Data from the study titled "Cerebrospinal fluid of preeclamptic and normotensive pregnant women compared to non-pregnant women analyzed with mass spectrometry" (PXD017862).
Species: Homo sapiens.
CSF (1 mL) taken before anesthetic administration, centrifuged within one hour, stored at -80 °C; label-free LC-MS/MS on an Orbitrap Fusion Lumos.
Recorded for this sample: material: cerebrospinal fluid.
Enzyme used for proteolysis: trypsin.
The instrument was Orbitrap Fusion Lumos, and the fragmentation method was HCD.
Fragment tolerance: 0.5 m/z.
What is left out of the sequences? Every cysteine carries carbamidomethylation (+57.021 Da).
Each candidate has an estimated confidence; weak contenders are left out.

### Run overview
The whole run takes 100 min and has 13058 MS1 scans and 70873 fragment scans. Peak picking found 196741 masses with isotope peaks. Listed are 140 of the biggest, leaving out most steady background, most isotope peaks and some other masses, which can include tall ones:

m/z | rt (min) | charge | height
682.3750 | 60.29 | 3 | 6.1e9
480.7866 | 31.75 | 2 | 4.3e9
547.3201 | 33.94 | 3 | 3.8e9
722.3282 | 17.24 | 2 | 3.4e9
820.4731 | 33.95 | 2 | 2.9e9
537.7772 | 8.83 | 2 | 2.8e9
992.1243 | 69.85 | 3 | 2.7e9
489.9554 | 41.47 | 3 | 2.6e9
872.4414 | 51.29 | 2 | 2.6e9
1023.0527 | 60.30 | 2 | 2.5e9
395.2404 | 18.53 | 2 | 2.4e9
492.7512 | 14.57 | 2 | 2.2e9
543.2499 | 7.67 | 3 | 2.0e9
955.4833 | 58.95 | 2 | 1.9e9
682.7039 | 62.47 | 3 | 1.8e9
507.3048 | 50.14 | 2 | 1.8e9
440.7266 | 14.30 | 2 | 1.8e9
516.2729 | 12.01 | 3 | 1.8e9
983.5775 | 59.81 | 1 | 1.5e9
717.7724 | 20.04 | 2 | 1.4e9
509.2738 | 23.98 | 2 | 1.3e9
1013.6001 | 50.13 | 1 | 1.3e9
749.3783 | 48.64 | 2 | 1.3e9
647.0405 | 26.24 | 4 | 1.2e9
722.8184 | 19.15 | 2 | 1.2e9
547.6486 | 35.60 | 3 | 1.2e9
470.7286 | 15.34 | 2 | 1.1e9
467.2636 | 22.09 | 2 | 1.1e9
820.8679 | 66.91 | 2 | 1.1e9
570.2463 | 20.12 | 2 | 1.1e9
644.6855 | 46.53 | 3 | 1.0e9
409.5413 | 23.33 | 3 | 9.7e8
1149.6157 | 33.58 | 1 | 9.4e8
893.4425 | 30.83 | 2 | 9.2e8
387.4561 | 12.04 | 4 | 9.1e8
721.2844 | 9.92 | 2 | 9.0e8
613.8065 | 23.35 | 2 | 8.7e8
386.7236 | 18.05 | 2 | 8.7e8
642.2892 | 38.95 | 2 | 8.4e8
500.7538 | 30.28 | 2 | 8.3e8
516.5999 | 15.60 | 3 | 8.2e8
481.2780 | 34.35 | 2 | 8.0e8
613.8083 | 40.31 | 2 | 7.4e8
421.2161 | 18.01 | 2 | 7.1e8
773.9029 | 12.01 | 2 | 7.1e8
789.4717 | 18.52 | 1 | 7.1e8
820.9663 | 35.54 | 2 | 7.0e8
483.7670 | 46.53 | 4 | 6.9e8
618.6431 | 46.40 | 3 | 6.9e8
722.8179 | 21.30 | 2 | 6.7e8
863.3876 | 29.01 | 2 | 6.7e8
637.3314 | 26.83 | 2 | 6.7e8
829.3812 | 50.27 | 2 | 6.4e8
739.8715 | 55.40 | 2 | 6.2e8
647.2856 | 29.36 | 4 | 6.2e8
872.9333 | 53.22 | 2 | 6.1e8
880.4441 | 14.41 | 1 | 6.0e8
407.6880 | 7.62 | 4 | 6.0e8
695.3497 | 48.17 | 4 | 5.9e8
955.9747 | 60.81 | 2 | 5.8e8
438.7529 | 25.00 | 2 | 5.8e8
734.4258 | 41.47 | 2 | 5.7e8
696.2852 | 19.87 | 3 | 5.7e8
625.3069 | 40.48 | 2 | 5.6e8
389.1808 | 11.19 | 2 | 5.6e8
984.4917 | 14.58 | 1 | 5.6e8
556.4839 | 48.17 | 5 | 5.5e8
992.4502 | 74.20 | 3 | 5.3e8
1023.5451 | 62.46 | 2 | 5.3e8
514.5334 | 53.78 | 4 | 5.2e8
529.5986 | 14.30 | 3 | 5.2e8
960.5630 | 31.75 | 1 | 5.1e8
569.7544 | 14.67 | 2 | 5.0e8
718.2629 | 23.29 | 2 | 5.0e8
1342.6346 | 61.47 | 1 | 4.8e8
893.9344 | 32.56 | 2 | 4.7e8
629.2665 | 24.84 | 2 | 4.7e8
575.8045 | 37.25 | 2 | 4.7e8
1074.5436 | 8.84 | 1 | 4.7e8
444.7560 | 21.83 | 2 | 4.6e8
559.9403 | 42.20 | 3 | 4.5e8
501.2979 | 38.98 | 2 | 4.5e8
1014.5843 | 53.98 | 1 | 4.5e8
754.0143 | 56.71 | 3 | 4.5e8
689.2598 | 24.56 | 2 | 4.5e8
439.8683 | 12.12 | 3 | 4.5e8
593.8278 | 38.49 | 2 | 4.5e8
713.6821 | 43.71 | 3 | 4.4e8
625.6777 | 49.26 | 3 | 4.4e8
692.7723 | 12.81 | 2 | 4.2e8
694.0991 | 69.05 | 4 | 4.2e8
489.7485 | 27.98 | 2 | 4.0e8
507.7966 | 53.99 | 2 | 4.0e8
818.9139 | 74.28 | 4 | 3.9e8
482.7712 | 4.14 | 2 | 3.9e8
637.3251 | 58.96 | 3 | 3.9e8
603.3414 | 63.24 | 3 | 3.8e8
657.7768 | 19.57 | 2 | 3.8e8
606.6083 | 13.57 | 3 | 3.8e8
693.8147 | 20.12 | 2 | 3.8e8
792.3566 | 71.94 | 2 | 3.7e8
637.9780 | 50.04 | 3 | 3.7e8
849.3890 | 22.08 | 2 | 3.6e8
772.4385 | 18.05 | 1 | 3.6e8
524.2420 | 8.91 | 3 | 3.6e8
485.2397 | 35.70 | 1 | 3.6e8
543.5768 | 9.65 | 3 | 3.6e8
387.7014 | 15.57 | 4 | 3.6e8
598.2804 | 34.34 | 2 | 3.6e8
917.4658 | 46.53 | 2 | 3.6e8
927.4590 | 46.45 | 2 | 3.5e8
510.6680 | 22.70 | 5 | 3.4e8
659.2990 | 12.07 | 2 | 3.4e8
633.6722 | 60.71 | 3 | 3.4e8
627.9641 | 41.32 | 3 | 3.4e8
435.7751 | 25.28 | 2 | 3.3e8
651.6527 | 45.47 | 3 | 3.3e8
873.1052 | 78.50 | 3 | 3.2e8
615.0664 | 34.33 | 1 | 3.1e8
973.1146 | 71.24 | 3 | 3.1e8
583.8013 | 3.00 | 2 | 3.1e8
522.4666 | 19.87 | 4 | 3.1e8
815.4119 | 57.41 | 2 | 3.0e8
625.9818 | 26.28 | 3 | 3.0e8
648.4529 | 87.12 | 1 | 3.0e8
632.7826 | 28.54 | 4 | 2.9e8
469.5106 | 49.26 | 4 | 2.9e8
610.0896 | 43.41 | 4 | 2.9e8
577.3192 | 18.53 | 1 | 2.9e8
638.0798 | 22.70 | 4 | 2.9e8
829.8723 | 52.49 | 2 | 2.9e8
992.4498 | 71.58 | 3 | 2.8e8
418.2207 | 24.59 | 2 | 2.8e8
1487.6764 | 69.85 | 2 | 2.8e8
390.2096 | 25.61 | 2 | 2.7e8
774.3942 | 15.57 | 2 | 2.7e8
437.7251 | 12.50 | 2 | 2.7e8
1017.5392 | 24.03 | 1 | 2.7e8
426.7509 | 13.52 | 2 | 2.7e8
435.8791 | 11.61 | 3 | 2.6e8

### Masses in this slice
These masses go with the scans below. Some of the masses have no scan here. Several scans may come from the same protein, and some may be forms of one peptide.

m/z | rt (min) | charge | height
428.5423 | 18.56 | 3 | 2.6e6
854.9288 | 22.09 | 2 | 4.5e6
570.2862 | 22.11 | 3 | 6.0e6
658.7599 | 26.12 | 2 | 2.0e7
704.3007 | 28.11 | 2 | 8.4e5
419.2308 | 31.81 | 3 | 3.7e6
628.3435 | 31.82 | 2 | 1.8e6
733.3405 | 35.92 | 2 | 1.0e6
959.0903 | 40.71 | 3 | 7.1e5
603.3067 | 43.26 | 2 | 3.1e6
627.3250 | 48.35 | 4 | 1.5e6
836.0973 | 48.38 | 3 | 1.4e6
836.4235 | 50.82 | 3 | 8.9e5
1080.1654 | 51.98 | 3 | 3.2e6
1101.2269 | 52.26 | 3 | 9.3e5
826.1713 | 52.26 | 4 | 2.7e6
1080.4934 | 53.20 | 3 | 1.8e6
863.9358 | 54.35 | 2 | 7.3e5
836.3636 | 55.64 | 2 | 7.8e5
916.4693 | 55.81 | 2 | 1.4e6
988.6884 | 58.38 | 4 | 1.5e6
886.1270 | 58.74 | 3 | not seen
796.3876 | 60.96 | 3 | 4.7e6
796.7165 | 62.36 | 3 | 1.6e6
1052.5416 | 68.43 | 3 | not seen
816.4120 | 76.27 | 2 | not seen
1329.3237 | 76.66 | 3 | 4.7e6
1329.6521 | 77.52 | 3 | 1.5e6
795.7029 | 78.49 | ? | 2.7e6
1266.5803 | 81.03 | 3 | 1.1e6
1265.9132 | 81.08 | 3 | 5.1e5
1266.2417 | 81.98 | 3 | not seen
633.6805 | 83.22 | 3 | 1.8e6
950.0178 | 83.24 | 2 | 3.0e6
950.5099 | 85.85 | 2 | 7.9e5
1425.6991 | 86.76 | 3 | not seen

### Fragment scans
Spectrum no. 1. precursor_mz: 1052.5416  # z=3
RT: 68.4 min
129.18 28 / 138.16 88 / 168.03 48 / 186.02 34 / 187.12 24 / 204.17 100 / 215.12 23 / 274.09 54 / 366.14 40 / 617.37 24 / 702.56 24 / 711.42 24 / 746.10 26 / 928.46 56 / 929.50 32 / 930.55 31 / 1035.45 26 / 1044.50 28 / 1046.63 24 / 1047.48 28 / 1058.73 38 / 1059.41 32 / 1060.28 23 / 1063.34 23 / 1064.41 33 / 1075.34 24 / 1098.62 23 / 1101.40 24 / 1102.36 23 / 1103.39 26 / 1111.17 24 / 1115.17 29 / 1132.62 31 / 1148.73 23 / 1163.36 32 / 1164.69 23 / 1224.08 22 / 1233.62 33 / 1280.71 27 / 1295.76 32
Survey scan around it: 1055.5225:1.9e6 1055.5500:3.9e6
Match: KVPEEQPPNTLIGSLAADYGFPDVGHLYK
Confidence: highly likely
Assigned peaks: y5 617.37; y8 928.46; y9 1075.34; y10 1132.62; y11 1295.76; b6 711.42; b11 1233.62; b13++ 702.56; b14++ 746.10; b22++ 1163.36; y1-H2O 129.18; precursor-H2O+++ 1046.63; y8 13C 929.50

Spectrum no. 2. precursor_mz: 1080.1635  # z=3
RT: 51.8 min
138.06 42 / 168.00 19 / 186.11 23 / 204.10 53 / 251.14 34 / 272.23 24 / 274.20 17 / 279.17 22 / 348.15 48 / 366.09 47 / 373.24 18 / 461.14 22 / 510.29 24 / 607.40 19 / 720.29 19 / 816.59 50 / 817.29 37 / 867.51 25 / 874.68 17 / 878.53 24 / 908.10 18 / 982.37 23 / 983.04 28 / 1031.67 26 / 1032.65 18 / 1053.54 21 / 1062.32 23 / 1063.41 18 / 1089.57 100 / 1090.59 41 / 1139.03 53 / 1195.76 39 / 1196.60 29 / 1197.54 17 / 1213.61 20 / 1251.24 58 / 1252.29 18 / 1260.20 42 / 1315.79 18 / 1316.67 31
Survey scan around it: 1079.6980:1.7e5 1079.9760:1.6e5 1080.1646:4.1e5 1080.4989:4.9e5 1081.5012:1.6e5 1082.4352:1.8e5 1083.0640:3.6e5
Match: not identified

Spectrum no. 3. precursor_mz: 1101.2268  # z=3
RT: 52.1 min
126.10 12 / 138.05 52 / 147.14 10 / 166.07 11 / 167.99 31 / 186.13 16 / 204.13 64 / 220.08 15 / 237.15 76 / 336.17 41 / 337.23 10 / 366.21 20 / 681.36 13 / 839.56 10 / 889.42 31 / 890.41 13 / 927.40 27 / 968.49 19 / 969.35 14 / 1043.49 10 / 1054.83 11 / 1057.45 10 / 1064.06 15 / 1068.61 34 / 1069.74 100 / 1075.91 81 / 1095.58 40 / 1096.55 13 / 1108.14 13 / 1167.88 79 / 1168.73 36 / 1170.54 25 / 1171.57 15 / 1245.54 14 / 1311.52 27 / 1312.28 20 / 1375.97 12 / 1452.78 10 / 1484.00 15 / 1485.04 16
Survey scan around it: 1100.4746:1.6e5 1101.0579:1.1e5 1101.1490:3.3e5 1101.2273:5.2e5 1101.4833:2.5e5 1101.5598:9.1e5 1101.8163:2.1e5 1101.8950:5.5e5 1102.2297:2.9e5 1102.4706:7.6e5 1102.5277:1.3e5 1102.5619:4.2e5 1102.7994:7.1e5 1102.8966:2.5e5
Match: VHVSEEGTEPEAMLQVLGPKPALPAGTEDTAK
Confidence: highly likely
Assigned peaks: y1 147.14; y9 889.42; y12 1170.54; y15 1452.78; y21++ 1054.83; y23++ 1167.88; y26++ 1311.52; y27++ 1375.97; y29++ 1484.00; y31+++ 1068.61; b2 237.15; b3 336.17; b6 681.36; b9 968.49; b2-NH3 220.08; b20-H2O++ 1057.45; precursor-H2O+++ 1095.58; y9 13C 890.41; b9 13C 969.35; y12 13C 1171.57

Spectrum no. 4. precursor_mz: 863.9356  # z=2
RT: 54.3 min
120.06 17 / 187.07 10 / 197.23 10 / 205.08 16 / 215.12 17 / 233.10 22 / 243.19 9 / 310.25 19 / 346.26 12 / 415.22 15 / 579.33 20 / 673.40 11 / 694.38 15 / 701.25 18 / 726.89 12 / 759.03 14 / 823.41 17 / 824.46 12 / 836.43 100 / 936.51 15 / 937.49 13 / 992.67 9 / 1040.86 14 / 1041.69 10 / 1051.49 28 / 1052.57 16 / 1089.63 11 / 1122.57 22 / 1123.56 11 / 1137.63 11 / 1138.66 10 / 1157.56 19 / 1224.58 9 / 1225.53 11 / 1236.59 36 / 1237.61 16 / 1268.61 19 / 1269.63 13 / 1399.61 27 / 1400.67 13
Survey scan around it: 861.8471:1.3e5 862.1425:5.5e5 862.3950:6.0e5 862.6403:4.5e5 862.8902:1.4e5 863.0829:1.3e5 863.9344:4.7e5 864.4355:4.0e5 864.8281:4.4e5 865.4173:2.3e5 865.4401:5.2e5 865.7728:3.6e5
Match: LTIYNAN[Deamidated]IEDAGIYR
Confidence: highly likely
Assigned peaks: y5 579.33; y6 694.38; y7 823.41; y8 936.51; y9 1051.49; y10 1122.57; y11 1236.59; y12 1399.61; b2 215.12; b2-H2O 197.23; b3-H2O 310.25; a2 187.07; y7 13C 824.46; y9 13C 1052.57; y10 13C 1123.56; y11 13C 1237.61; y12 13C 1400.67

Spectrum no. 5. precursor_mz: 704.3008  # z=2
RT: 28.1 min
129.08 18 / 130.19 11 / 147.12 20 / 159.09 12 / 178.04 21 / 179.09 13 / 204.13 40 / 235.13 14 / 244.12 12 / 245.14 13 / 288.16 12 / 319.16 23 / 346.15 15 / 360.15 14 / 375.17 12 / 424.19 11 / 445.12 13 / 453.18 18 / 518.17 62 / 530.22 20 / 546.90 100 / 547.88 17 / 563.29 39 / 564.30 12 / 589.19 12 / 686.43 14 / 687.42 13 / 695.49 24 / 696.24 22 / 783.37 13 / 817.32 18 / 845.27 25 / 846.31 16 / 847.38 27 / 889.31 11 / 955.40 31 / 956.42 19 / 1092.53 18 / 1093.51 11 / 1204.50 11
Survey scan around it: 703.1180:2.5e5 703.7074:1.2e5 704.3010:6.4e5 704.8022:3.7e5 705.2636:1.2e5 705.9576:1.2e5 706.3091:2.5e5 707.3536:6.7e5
Match: WEHGDGYPFDGK
Confidence: almost certain
Assigned peaks: y1 147.12; y2 204.13; y3 319.16; y5 563.29; y7 783.37; y9 955.40; y10 1092.53; y10++ 546.90; b3 453.18; b7 845.27; b10 1204.50; y1-H2O 129.08; a2 288.16; a7 817.32; precursor-H2O++ 695.49; y5 13C 564.30; b7 13C 846.31; y9 13C 956.42; y10 13C 1093.51

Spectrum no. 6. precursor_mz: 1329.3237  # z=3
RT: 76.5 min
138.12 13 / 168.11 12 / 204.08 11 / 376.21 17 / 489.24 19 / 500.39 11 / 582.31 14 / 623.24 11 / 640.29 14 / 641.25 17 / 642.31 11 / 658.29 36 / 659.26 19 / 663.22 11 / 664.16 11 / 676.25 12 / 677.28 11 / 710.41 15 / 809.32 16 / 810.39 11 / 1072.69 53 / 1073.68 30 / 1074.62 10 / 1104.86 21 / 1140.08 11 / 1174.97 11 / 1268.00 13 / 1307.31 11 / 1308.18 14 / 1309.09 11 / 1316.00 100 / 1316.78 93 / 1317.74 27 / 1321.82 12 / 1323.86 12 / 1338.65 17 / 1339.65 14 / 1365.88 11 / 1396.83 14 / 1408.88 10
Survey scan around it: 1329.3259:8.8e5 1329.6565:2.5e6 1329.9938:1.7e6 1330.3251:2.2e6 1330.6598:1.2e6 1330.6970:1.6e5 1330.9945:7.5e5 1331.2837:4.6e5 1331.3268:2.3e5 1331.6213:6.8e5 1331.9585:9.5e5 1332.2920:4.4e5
Match: SSGTGQGTPFSYSVPGQANEIVLLEAGHEPMELLINDK
Confidence: about even
Assigned peaks: y3 376.21; y4 489.24; y9 1072.69; y11 1338.65; y21++ 1174.97; y24++ 1316.00; y26++ 1408.88; b8 676.25; b8-H2O 658.29; a3 204.08; y9 13C 1073.68; y11 13C 1339.65

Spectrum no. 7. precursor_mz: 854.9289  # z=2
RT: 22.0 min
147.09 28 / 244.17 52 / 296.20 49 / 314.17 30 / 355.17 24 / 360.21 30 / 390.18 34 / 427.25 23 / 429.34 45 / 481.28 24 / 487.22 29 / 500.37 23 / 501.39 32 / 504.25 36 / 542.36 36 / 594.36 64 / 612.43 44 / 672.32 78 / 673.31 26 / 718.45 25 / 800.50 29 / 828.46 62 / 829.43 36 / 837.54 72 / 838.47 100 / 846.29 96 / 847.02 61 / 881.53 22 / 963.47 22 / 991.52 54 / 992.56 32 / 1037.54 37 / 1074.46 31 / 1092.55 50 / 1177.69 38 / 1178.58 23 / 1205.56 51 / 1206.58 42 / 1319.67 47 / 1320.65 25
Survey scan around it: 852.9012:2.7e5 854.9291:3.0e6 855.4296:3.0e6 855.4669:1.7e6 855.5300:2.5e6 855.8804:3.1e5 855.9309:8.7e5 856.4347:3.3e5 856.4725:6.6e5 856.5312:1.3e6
Match: LRTEGDGVYTLNNEK
Confidence: almost certain
Assigned peaks: y1 147.09; y3 390.18; y4 504.25; y6 718.45; y7 881.53; y9 1037.54; b4 500.37; b6 672.32; b8 828.46; b9 991.52; b10 1092.55; b11 1205.56; b12 1319.67; y4-NH3 487.22; a8 800.50; y8-NH3 or a9 963.47; precursor-H2O++ 846.29; b6 13C 673.31; b8 13C 829.43; b9 13C 992.56; b11 13C 1206.58

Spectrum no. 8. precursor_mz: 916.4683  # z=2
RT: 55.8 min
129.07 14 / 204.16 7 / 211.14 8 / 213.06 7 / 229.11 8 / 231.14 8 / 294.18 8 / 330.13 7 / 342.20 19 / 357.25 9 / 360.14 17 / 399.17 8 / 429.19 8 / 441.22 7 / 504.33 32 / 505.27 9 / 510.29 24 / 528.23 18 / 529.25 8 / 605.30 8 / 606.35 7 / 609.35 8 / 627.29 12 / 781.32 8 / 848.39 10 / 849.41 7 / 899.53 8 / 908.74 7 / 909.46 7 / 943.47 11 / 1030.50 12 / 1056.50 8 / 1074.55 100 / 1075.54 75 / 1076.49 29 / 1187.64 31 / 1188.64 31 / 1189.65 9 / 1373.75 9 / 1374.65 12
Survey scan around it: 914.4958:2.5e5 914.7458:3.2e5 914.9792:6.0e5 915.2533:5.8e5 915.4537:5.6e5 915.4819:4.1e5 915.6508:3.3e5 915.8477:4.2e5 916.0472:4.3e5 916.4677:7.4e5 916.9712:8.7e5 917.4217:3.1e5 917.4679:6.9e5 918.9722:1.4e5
Match: Q[Deamidated]TQ[Deamidated]VSVLPEGGETPLFK
Confidence: almost certain
Assigned peaks: y2 294.18; y4 504.33; y5 605.30; y8 848.39; y10 1074.55; y11 1187.64; y13 1373.75; b2 231.14; b3 360.14; y1-H2O 129.07; y10-H2O 1056.50; b2-H2O 213.06; b3-H2O 342.20; b4-H2O 441.22; b5-H2O 528.23; b6-H2O 627.29; y4 13C 505.27; y8 13C 849.41; y10 13C 1075.54

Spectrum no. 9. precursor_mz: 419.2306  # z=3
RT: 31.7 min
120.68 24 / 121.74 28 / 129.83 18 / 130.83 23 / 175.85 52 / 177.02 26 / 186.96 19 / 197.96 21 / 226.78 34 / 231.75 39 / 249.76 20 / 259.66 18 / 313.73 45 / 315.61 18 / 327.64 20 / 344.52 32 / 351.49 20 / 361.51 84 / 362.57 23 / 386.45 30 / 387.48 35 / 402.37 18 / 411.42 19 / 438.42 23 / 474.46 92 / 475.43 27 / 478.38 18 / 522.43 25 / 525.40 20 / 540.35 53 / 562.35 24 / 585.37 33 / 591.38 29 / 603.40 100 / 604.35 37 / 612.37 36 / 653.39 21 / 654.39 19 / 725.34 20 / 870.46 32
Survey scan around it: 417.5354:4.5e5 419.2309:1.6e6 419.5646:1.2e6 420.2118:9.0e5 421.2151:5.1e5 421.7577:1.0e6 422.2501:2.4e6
Match: AGKEPGLQ[Deamidated]IWR
Confidence: highly likely
Assigned peaks: y2 361.51; y3 474.46; y4 603.40; y6++ 387.48; y7 870.46; b4 386.45; b6 540.35; b7 653.39; b7++ 327.64; y4-H2O 585.37; b6-H2O 522.43; y2 13C 362.57; y3 13C 475.43; y4 13C 604.35

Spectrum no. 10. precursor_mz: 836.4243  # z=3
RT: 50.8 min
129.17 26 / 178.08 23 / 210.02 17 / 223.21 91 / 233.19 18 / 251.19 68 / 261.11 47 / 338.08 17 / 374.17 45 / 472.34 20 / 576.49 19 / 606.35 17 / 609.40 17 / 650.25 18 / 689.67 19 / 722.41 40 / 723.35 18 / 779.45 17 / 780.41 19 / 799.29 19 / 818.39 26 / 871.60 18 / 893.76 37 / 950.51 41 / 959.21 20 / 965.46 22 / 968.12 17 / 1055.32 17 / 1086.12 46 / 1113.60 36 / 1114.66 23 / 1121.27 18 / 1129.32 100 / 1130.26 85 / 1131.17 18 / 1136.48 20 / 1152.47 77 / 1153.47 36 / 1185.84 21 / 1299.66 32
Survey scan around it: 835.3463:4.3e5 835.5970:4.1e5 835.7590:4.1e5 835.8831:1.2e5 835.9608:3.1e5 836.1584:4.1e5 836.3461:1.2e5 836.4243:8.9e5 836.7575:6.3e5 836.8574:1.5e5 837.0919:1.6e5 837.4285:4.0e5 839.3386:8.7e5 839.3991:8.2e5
Match: HISPSAKPFENGQ[Deamidated]YLDIYGITR
Confidence: about even
Other candidates: HISPSAKPFEN[Deamidated]GQYLDIYGITR, about even
Positional isomers that this scan does not fully resolve.
Assigned peaks, taking the likeliest candidate: y5 609.40; y6 722.41; y8 950.51; y9 1113.60; y11 1299.66; y11++ 650.25; y20++ 1129.32; y21++ 1185.84; b2 251.19; b3 338.08; b8 818.39; b9 965.46; b14++ 779.45; b2-H2O 233.19; a2 223.21; b16++ or y15++ 893.76; y6 13C 723.35; y9 13C 1114.66

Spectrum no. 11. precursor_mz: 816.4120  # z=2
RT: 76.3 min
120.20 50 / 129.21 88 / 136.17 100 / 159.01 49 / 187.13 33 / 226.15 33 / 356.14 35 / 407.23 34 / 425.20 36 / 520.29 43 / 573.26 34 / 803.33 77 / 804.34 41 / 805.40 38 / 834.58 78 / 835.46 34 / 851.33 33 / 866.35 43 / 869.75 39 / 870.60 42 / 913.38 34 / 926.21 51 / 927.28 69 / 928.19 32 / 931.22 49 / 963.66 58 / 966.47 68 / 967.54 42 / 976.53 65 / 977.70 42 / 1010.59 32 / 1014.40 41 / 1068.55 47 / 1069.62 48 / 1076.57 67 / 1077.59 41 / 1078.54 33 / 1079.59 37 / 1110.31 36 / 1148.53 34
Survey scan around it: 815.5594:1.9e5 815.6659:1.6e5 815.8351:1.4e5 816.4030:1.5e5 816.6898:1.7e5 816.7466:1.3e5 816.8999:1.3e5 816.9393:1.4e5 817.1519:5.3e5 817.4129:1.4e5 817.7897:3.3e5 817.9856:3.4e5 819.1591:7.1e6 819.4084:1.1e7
Match: EPESILQ[Deamidated]VLSQMEK
Confidence: about even
Other candidates: EPESILQVLSQ[Deamidated]MEK, less likely
Positional isomers that this scan does not fully resolve.
Assigned peaks, taking the likeliest candidate: y3 407.23; y7 834.58; y8 963.66; y9 1076.57; b3 356.14; b9 1010.59; y1-H2O 129.21; b4-H2O 425.20; y7 13C 835.46; y9 13C 1077.59

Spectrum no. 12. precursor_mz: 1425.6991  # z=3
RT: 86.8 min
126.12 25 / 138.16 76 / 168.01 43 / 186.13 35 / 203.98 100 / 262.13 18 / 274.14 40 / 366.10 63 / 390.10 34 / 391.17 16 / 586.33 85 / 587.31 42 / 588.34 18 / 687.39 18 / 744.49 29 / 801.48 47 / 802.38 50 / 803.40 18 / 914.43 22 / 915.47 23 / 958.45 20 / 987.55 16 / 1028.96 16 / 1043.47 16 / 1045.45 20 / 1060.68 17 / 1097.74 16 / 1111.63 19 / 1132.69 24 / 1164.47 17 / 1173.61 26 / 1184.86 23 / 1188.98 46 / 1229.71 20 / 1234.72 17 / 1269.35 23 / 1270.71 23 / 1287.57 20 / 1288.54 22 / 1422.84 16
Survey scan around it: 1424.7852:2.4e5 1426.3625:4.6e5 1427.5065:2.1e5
Match: QGQ[Deamidated]IIYN[Deamidated]WQGAQSTQDEVAASAILTAQLDEELGGTPVQSR
Confidence: less likely
Other candidates: QGQ[Deamidated]IIYNWQ[Deamidated]GAQSTQDEVAASAILTAQLDEELGGTPVQSR, less likely; QGQ[Deamidated]IIYNWQGAQ[Deamidated]STQDEVAASAILTAQLDEELGGTPVQSR, less likely; QGQ[Deamidated]IIYNWQGAQSTQ[Deamidated]DEVAASAILTAQLDEELGGTPVQSR, less likely
Positional isomers that this scan does not fully resolve.
Assigned peaks, taking the likeliest candidate: y2 262.13; y3 390.10; y5 586.33; y6 687.39; y7 744.49; y8 801.48; y9 914.43; y10 1043.47; y12 1287.57; b2 186.13; b19++ 1060.68; b24++ 1288.54; y12-NH3 1270.71; b2-H2O 168.01; b7-NH3 802.38; b8-H2O 987.55; b10-NH3 1173.61; y5 13C 587.31; b7-NH3 13C 803.40

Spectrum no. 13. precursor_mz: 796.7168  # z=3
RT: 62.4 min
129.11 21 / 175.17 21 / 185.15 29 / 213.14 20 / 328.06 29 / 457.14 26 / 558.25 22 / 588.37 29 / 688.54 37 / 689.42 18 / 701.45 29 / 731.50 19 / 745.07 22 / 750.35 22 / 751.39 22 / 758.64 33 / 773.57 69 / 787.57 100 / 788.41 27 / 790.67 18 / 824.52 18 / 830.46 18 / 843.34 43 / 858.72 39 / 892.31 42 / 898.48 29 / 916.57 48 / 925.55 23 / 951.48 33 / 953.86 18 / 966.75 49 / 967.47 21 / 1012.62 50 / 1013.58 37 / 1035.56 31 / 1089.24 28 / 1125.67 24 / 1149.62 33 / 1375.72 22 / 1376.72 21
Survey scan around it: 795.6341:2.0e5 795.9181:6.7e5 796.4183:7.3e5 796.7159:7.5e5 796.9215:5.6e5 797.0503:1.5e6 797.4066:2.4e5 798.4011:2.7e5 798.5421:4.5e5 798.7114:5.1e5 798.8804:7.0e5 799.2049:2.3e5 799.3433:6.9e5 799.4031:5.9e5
Match: DPDQ[Deamidated]TDGLGLSYLSSHIANVER
Confidence: more likely than not
Assigned peaks: y1 175.17; y5 588.37; y6 701.45; y8 925.55; y9 1012.62; y10 1125.67; y12 1375.72; y12++ 688.54; y13++ 745.07; y14++ 773.57; y16++ 858.72; y18++ 966.75; y21+++ 758.64; b2 213.14; b3 328.06; b4 457.14; b5 558.25; b8 843.34; a2 185.15

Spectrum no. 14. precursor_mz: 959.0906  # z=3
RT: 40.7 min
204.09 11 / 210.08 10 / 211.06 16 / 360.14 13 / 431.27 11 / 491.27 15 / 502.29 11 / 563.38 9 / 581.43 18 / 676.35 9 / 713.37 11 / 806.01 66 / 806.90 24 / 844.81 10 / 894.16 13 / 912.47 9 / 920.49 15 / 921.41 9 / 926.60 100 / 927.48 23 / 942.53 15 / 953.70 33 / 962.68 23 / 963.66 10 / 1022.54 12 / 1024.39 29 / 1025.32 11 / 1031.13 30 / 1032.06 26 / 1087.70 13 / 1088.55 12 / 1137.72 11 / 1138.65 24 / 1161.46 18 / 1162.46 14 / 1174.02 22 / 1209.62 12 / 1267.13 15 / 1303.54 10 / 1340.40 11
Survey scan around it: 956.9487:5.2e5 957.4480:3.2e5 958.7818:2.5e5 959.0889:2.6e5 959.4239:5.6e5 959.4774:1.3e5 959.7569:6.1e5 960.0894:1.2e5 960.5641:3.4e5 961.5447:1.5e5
Match: VPFDAATLHTSTAMAAQ[Deamidated]HGMDDDGTGQ[Deamidated]K
Confidence: more likely than not
Assigned peaks: y5 491.27; y10 1024.39; y11 1161.46; y11++ 581.43; y19++ 962.68; y20++ 1031.13; y21++ 1087.70; y25+++ 844.81; y26++ 1340.40; b18++ 926.60; a4 431.27; a5 502.29; y10 13C 1025.32; y11 13C 1162.46

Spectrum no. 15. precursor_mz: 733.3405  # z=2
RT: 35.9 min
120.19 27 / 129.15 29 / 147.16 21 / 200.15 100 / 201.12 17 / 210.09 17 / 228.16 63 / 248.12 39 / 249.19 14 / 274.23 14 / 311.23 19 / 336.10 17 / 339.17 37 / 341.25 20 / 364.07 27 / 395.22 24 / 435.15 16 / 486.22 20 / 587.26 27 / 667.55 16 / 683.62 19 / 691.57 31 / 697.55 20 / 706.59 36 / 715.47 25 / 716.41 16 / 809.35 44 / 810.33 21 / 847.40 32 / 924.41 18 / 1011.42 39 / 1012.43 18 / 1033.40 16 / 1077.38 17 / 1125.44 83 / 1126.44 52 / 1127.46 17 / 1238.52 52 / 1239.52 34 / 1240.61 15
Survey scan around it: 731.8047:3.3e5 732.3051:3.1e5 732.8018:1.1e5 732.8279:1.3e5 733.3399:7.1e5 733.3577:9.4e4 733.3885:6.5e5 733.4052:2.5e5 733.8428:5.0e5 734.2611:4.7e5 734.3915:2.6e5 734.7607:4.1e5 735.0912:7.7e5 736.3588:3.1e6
Match: none found

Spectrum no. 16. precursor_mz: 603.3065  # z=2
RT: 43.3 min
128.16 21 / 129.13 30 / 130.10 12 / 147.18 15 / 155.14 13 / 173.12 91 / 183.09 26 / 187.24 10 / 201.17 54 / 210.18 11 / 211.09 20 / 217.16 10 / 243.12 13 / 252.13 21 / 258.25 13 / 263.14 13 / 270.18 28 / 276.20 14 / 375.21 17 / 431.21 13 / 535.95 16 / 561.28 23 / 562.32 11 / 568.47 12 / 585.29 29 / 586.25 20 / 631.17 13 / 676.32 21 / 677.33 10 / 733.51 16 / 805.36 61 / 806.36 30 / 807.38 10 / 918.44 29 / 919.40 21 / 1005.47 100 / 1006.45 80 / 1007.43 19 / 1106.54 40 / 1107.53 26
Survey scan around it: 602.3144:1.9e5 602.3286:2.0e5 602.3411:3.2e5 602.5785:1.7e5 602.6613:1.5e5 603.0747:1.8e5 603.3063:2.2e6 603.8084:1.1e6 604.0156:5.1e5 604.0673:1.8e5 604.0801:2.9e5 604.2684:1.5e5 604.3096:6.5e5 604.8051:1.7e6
Match: VTSIQ[Deamidated]DWVQ[Deamidated]K
Confidence: almost certain
Assigned peaks: y1 147.18; y2 276.20; y3 375.21; y4 561.28; y5 676.32; y6 805.36; y7 918.44; y8 1005.47; y9 1106.54; b2 201.17; y1-H2O 129.13; b2-H2O 183.09; b3-H2O 270.18; a2 173.12; y5 13C 677.33; y6 13C 806.36; y7 13C 919.40; y8 13C 1006.45; y9 13C 1107.53

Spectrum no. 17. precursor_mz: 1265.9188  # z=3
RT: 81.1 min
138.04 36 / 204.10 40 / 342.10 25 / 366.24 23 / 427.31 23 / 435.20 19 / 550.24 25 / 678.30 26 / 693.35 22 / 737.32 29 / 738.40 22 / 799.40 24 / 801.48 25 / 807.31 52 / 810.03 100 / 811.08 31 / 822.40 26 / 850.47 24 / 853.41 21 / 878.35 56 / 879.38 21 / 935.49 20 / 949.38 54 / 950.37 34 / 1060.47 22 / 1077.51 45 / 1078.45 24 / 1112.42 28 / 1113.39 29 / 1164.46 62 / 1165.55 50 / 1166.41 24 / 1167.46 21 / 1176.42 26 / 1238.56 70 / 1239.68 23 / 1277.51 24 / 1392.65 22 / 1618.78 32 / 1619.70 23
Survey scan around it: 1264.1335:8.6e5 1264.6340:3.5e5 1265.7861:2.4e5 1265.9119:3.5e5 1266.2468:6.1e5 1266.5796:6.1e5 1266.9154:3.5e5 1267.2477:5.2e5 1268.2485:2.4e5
Match: YFLAELLSEPNQTENDALEPEDLSQAAEQDEMR
Confidence: highly likely
Assigned peaks: y3 435.20; y4 550.24; y5 678.30; y6 807.31; y7 878.35; y8 949.38; y9 1077.51; y10 1164.46; y11 1277.51; y12 1392.65; y14 1618.78; y14++ 810.03; b6 737.32; b7 850.47; y9-NH3 1060.47; a7 822.40; y7 13C 879.38; y8 13C 950.37; y9 13C 1078.45; y10 13C 1165.55; y14 13C 1619.70

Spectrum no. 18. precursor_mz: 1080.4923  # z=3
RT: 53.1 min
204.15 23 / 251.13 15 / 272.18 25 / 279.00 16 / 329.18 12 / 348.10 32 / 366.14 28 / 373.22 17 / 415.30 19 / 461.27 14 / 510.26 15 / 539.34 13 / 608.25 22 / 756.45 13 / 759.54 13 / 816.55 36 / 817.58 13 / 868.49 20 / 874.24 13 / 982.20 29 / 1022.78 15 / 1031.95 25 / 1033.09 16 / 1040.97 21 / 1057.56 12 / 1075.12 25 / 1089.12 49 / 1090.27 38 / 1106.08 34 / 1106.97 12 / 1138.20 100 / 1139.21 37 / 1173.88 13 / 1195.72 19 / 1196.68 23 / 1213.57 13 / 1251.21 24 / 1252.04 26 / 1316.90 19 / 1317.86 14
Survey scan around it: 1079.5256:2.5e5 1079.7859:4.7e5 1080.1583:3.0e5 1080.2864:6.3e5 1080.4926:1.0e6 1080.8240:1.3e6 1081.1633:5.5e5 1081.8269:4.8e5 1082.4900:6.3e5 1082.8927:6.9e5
Match: DYSLQ[Deamidated]IQNVDVTDDGPYTCSVQTQHTPR isolated at M+1
Confidence: more likely than not
Other candidates: DYSLQIQNVDVTDDGPYTCSVQ[Deamidated]TQHTPR isolated at M+1, less likely
Assigned peaks, taking the likeliest candidate: y2 272.18; y3 373.22; y4 510.26; y10 1213.57; y14++ 816.55; y15++ 874.24; y17++ 982.20; y18++ 1031.95; y19++ 1089.12; y20++ 1138.20; y20+++ 759.54; y21++ 1195.72; b2 279.00; b3 366.14; b5 608.25; b3-H2O 348.10; b4-H2O 461.27; a2 251.13

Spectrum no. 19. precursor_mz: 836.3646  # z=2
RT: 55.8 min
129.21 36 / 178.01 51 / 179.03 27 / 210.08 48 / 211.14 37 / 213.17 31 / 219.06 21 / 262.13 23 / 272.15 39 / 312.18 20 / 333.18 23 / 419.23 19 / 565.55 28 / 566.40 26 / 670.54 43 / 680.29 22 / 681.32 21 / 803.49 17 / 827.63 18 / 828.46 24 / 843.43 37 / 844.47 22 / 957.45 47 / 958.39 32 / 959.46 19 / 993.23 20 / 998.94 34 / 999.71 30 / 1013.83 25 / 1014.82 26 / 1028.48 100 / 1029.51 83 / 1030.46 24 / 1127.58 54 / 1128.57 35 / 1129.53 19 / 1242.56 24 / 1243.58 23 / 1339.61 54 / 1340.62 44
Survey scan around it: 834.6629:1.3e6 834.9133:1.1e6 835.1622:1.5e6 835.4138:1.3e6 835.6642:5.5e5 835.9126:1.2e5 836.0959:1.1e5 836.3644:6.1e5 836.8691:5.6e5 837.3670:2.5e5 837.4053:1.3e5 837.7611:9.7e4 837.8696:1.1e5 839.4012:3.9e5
Match: CGN[Deamidated]PDVANYNFFPR
Confidence: highly likely
Assigned peaks: y2 272.15; y3 419.23; y5 680.29; y6 843.43; y7 957.45; y8 1028.48; y9 1127.58; y10 1242.56; y11 1339.61; y11++ 670.54; b3 333.18; precursor-H2O++ 827.63; y6 13C 844.47; y7 13C 958.39; y8 13C 1029.51; y9 13C 1128.57; y10 13C 1243.58; y11 13C 1340.62

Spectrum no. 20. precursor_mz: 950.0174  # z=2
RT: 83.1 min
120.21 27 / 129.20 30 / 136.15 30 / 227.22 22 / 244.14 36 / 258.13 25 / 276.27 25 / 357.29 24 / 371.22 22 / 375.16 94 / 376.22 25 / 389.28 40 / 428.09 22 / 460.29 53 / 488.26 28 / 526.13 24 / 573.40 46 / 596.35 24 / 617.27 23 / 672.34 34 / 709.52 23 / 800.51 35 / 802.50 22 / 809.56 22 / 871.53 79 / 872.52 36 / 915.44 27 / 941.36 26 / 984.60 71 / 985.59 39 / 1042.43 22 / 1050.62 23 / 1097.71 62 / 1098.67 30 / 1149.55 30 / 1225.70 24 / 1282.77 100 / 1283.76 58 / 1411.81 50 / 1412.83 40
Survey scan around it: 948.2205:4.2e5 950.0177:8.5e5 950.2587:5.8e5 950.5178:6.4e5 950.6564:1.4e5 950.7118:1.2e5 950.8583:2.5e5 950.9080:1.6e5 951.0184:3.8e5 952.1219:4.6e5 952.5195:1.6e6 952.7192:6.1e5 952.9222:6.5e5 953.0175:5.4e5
Match: MDQLEGQLLAQVLALEK
Confidence: almost certain
Assigned peaks: y2 276.27; y3 389.28; y4 460.29; y5 573.40; y6 672.34; y7 800.51; y8 871.53; y9 984.60; y10 1097.71; y11 1225.70; y12 1282.77; y13 1411.81; b3 375.16; b4 488.26; b5 617.27; b7 802.50; b8 915.44; y1-H2O 129.20; y2-H2O 258.13; y3-H2O 371.22; precursor-H2O++ 941.36; b3 13C 376.22; y8 13C 872.52; y9 13C 985.59; y10 13C 1098.67; y12 13C 1283.76; y13 13C 1412.83

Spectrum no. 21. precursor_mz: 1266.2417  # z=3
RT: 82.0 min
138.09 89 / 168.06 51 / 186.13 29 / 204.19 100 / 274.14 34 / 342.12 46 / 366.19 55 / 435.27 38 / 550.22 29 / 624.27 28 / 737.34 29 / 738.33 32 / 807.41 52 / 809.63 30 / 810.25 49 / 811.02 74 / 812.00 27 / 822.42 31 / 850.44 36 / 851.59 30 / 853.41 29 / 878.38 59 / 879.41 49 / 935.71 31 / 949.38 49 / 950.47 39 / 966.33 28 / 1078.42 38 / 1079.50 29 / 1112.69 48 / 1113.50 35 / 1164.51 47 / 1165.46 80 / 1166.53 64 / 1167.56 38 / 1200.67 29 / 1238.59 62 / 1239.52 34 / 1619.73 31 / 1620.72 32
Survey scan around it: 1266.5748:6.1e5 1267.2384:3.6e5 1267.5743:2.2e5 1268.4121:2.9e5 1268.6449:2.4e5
Relative to scan 17, this peptide measures about 0.97 Da heavier. Recurring here: scan 17's b6, b7, y3, y4, y6, y7, y8 and y14++.
Match: YFLAELLSEPNQTENDALEPEDLSQ[Deamidated]AAEQDEMR
Confidence: more likely than not
Assigned peaks: y3 435.27; y4 550.22; y6 807.41; y7 878.38; y8 949.38; y9 1078.42; y10 1165.46; y14 1619.73; y14++ 810.25; b5 624.27; b6 737.34; b7 850.44; y9 13C 1079.50; y10 13C 1166.53; y14 13C 1620.72

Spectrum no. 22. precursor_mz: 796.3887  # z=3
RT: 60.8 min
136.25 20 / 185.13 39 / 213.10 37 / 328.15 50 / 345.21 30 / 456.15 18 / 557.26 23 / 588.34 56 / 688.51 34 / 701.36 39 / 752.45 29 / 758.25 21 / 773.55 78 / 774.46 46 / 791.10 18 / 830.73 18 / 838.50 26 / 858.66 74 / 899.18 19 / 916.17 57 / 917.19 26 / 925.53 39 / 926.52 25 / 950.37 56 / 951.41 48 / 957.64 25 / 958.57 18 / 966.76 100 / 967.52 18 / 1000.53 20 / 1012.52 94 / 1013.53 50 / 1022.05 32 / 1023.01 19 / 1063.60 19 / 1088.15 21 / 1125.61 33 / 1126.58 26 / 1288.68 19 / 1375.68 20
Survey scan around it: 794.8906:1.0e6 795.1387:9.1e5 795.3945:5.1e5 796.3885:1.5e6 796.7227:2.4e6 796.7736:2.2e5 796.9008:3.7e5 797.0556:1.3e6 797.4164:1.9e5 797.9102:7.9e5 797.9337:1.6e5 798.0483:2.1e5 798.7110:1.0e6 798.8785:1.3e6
Match: DPDQTDGLGLSYLSSHIANVER
Confidence: almost certain
Assigned peaks: y5 588.34; y6 701.36; y7 838.50; y8 925.53; y10 1125.61; y11 1288.68; y14++ 773.55; y16++ 858.66; y17++ 916.17; y18++ 966.76; y20++ 1088.15; y21+++ 758.25; b2 213.10; b3 328.15; b4 456.15; b5 557.26; y18-H2O++ 957.64; a2 185.13; y12++ or b13++ 688.51; y9 or b10 1012.52; y12 or b13 1375.68; immonium Y 136.25; y8 13C 926.52; y10 13C 1126.58

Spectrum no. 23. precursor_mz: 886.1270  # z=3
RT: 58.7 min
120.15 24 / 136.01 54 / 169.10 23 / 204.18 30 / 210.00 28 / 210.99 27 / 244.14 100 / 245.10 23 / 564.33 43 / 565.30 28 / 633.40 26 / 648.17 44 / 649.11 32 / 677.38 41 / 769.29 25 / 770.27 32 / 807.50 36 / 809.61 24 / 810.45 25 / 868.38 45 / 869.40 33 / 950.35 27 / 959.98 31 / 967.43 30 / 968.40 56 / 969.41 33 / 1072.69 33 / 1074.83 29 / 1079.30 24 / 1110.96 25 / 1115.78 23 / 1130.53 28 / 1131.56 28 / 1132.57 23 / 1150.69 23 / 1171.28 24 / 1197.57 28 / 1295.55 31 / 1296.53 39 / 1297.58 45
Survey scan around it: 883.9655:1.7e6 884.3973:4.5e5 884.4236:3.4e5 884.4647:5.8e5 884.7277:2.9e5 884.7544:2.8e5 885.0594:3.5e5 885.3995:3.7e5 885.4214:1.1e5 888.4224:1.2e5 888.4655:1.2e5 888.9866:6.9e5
Relative to scan 3, the neutral mass is about 645.30 Da lighter. Shared peaks include that scan's b9. Moved by the same mass: that scan's y9 to 244.14 (y3 here), y15 to 807.50 (y9 here).
Match: VHVSEEGTEPEAMLQVLGPKPALPAG
Confidence: highly likely
Assigned peaks: y3 244.14; y9 807.50; y19++ 959.98; b3++ 169.10; b9 968.40; b12++ 633.40; b22++ 1150.69; y12-NH3 1130.53; b9-H2O 950.35; b15-H2O++ 810.45; b9 13C 969.41

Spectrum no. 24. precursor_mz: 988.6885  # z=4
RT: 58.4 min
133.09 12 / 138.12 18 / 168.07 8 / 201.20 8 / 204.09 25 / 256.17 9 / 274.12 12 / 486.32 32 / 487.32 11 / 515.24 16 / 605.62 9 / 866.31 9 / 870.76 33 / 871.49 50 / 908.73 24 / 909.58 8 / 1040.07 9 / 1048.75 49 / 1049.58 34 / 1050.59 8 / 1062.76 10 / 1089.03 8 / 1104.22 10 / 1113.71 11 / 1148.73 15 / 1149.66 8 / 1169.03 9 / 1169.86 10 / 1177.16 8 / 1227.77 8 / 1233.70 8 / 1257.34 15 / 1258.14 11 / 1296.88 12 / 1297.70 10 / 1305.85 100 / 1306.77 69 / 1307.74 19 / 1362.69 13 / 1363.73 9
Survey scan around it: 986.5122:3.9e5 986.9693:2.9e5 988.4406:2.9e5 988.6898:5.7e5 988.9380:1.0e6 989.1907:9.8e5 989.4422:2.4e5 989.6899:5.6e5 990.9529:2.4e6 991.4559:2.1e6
Match: DLCGCYSVSSVLPGCAQPWN[Deamidated]HGETFTCTAAHPELK isolated at M+1
Confidence: more likely than not
Other candidates: DLCGCYSVSSVLPGCAQ[Deamidated]PWNHGETFTCTAAHPELK isolated at M+1, less likely
Assigned peaks, taking the likeliest candidate: y4 486.32; y8 866.31; y18++ 1048.75; y20++ 1148.73; y22++ 1257.34; y23++ 1305.85; y23+++ 870.76; y24+++ 908.73; y18-H2O++ 1040.07; y19-H2O++ 1104.22; a2 201.20; y4 13C 487.32

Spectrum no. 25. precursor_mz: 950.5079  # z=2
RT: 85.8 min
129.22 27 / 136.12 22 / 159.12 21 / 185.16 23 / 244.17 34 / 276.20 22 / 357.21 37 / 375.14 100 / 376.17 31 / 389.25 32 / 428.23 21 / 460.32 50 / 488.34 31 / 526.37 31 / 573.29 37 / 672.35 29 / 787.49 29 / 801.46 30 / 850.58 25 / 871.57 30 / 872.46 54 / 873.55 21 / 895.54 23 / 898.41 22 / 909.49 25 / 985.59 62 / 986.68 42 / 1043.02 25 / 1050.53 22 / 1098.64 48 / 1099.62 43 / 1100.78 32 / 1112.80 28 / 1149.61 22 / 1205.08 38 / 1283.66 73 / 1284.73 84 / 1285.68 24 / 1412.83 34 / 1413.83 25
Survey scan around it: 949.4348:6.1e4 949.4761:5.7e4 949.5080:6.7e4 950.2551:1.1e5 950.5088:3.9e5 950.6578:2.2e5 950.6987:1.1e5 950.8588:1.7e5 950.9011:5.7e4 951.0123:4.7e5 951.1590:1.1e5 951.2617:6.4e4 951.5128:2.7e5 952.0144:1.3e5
Relative to scan 20, the neutral mass is about 0.98 Da heavier. Shared peaks include scan 20's b3, b4, y2, y3, y4, y5 and y6.
Match: MDQLEGQLLAQ[Deamidated]VLALEK
Confidence: almost certain
Assigned peaks: y2 276.20; y3 389.25; y4 460.32; y5 573.29; y6 672.35; y7 801.46; y8 872.46; y9 985.59; y10 1098.64; y12 1283.66; y13 1412.83; b3 375.14; b4 488.34; y1-H2O 129.22; b3-H2O 357.21; b8-NH3 898.41; y8-H2O++ or y8-NH3++ 428.23; b3 13C 376.17; y8 13C 873.55; y9 13C 986.68; y13 13C 1413.83

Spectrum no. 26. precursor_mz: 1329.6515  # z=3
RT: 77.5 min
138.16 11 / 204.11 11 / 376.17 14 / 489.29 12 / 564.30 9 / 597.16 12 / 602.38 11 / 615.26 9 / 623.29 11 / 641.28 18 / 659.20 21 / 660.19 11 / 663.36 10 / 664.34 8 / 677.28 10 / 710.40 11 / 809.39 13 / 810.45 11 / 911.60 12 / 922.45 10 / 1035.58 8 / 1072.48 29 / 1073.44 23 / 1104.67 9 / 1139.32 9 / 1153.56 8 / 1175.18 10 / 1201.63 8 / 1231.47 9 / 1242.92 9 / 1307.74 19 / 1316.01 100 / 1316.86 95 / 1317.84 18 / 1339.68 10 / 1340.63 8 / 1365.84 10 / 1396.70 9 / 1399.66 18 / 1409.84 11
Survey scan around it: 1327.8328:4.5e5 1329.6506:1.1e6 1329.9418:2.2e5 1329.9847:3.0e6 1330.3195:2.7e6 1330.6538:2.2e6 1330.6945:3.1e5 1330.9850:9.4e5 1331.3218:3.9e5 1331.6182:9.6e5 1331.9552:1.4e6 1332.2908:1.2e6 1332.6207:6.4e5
Match: SSGTGQ[Deamidated]GTPFSYSVPGQANEIVLLEAGHEPMELLINDK
Confidence: about even
Assigned peaks: y3 376.17; y4 489.29; y5 602.38; y9 1072.48; y10 1201.63; y16++ 911.60; y20++ 1139.32; y24++ 1316.01; b8 677.28; b8-H2O 659.20; b12-H2O 1153.56; b14-H2O 1339.68; a3 204.11; b8-H2O 13C 660.19; y9 13C 1073.44; b14-H2O 13C 1340.63

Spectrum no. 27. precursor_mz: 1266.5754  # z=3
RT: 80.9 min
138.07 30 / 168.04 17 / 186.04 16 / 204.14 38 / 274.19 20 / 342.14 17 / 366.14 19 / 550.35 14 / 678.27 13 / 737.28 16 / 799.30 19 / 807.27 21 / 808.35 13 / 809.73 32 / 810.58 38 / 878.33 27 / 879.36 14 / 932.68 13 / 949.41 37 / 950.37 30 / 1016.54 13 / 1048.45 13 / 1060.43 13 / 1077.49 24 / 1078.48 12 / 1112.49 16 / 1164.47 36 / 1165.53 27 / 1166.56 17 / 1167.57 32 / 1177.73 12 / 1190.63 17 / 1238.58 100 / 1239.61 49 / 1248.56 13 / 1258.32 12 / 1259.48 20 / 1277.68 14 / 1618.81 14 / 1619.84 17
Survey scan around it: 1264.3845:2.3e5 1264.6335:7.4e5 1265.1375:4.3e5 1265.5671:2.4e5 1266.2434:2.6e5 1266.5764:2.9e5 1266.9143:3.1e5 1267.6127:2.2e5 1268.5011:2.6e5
Match: YFLAELLSEPNQTEN[Deamidated]DALEPEDLSQAAEQDEMR isolated at M+1
Confidence: more likely than not
Other candidates: YFLAELLSEPNQ[Deamidated]TENDALEPEDLSQAAEQDEMR isolated at M+1, less likely
Assigned peaks, taking the likeliest candidate: y4 550.35; y5 678.27; y6 807.27; y7 878.33; y8 949.41; y9 1077.49; y10 1164.47; y14++ 809.73; b6 737.28; y9-NH3 1060.43; b9-H2O 1048.45; b18-H2O++ 1016.54; b11 or y11 1277.68; y14 or b14-NH3 1618.81; y6 13C 808.35; y7 13C 879.36; y9 13C 1078.48; y10 13C 1165.53

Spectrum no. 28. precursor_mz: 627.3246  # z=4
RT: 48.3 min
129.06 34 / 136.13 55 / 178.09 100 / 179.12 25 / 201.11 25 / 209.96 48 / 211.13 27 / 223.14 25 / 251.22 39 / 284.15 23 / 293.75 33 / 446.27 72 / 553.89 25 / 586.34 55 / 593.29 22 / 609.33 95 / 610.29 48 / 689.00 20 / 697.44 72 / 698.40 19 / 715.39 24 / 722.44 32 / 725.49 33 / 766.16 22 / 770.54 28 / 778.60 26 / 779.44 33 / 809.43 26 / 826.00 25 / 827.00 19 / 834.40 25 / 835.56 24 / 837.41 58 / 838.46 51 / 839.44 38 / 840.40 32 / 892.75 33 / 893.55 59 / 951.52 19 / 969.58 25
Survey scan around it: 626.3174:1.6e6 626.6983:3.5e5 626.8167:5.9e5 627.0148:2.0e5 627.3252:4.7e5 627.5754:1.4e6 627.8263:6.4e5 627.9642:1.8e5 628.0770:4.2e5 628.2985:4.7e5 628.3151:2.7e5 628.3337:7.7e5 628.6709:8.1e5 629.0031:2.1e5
Match: HISPSAKPFENGQYLDIYGITR
Confidence: highly likely
Assigned peaks: y4 446.27; y5 609.33; y6 722.44; y7 837.41; y15++ 893.55; b2 251.22; b6 593.29; b13++ 697.44; a2 223.14; immonium Y 136.13; y5 13C 610.29

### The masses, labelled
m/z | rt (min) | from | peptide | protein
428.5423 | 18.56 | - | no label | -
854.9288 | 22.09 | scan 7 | LRTEGDGVYTLNNEK | HP
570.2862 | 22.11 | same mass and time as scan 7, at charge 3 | LRTEGDGVYTLNNEK | HP
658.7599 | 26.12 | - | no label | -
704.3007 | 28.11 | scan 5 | WEHGDGYPFDGK | MMP2
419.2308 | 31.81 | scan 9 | AGKEPGLQ[Deamidated]IWR | GSN
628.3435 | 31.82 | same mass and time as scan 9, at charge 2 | AGKEPGLQ[Deamidated]IWR | GSN
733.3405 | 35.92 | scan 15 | no label | -
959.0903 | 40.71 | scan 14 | VPFDAATLHTSTAMAAQ[Deamidated]HGMDDDGTGQ[Deamidated]K (uncertain) | GSN, if the peptide is right
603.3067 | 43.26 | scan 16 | VTSIQ[Deamidated]DWVQ[Deamidated]K | HP
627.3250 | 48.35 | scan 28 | HISPSAKPFENGQYLDIYGITR | NEGR1
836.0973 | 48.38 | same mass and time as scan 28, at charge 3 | HISPSAKPFENGQYLDIYGITR | NEGR1
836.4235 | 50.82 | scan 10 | HISPSAKPFENGQ[Deamidated]YLDIYGITR (site uncertain) | NEGR1
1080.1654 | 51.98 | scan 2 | no label | -
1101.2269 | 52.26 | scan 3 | VHVSEEGTEPEAMLQVLGPKPALPAGTEDTAK | GSN
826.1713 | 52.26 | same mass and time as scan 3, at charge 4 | VHVSEEGTEPEAMLQVLGPKPALPAGTEDTAK | GSN
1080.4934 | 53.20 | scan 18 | DYSLQ[Deamidated]IQNVDVTDDGPYTCSVQTQHTPR isolated at M+1 (uncertain) | NEGR1
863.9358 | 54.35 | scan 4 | LTIYNAN[Deamidated]IEDAGIYR | NCAM2
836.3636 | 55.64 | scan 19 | CGN[Deamidated]PDVANYNFFPR | MMP2
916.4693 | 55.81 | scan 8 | Q[Deamidated]TQ[Deamidated]VSVLPEGGETPLFK | GSN
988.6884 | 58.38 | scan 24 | DLCGCYSVSSVLPGCAQPWN[Deamidated]HGETFTCTAAHPELK isolated at M+1 (uncertain) | Immunoglobulin alpha-2 heavy chain (P0DOX2) (or a close relative)
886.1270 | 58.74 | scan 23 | VHVSEEGTEPEAMLQVLGPKPALPAG | GSN
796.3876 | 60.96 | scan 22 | DPDQTDGLGLSYLSSHIANVER | GSN
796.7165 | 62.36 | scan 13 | DPDQ[Deamidated]TDGLGLSYLSSHIANVER (uncertain) | GSN, if the peptide is right
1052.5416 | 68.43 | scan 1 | KVPEEQPPNTLIGSLAADYGFPDVGHLYK | PCDH1
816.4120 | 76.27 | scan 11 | EPESILQ[Deamidated]VLSQMEK (only a guess) | GOT1, if the peptide is right
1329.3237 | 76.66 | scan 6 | SSGTGQGTPFSYSVPGQANEIVLLEAGHEPMELLINDK (uncertain) | NPTXR, if the peptide is right
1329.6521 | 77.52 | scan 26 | SSGTGQ[Deamidated]GTPFSYSVPGQANEIVLLEAGHEPMELLINDK (uncertain) | NPTXR, if the peptide is right
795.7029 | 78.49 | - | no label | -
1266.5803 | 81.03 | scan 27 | YFLAELLSEPNQTEN[Deamidated]DALEPEDLSQAAEQDEMR isolated at M+1 (uncertain) | SST
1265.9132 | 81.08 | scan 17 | YFLAELLSEPNQTENDALEPEDLSQAAEQDEMR | SST
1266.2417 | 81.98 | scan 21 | YFLAELLSEPNQTENDALEPEDLSQ[Deamidated]AAEQDEMR (uncertain) | SST, if the peptide is right
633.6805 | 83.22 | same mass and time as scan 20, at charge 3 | MDQLEGQLLAQVLALEK | NPTXR
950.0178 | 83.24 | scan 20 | MDQLEGQLLAQVLALEK | NPTXR
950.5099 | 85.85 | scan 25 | MDQLEGQLLAQ[Deamidated]VLALEK | NPTXR
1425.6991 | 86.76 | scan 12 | QGQ[Deamidated]IIYN[Deamidated]WQGAQSTQDEVAASAILTAQLDEELGGTPVQSR (only a guess) | GSN, if the peptide is right

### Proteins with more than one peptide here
- Scans 3, 8, 9, 22 and 23: 5 peptides of Gelsolin (GSN, P06396). These scans cover residues 62-72, 258-289, 374-390 and 398-419 of its 782 residues. Scans 12, 13 and 14 may belong here too.
- Scans 5 and 19: 2 peptides of 72 kDa type IV collagenase (MMP2, P08253). These scans cover residues 102-115 and 176-187 of its 660 residues.
- Scans 7 and 16: 2 peptides of Haptoglobin (HP, P00738). These scans cover residues 117-131 and 392-401 of its 406 residues.
- Scans 10, 18 and 28: 2 peptides of Neuronal growth regulator 1 (NEGR1, Q7Z3B1). These scans cover residues 100-127 and 174-195 of its 354 residues.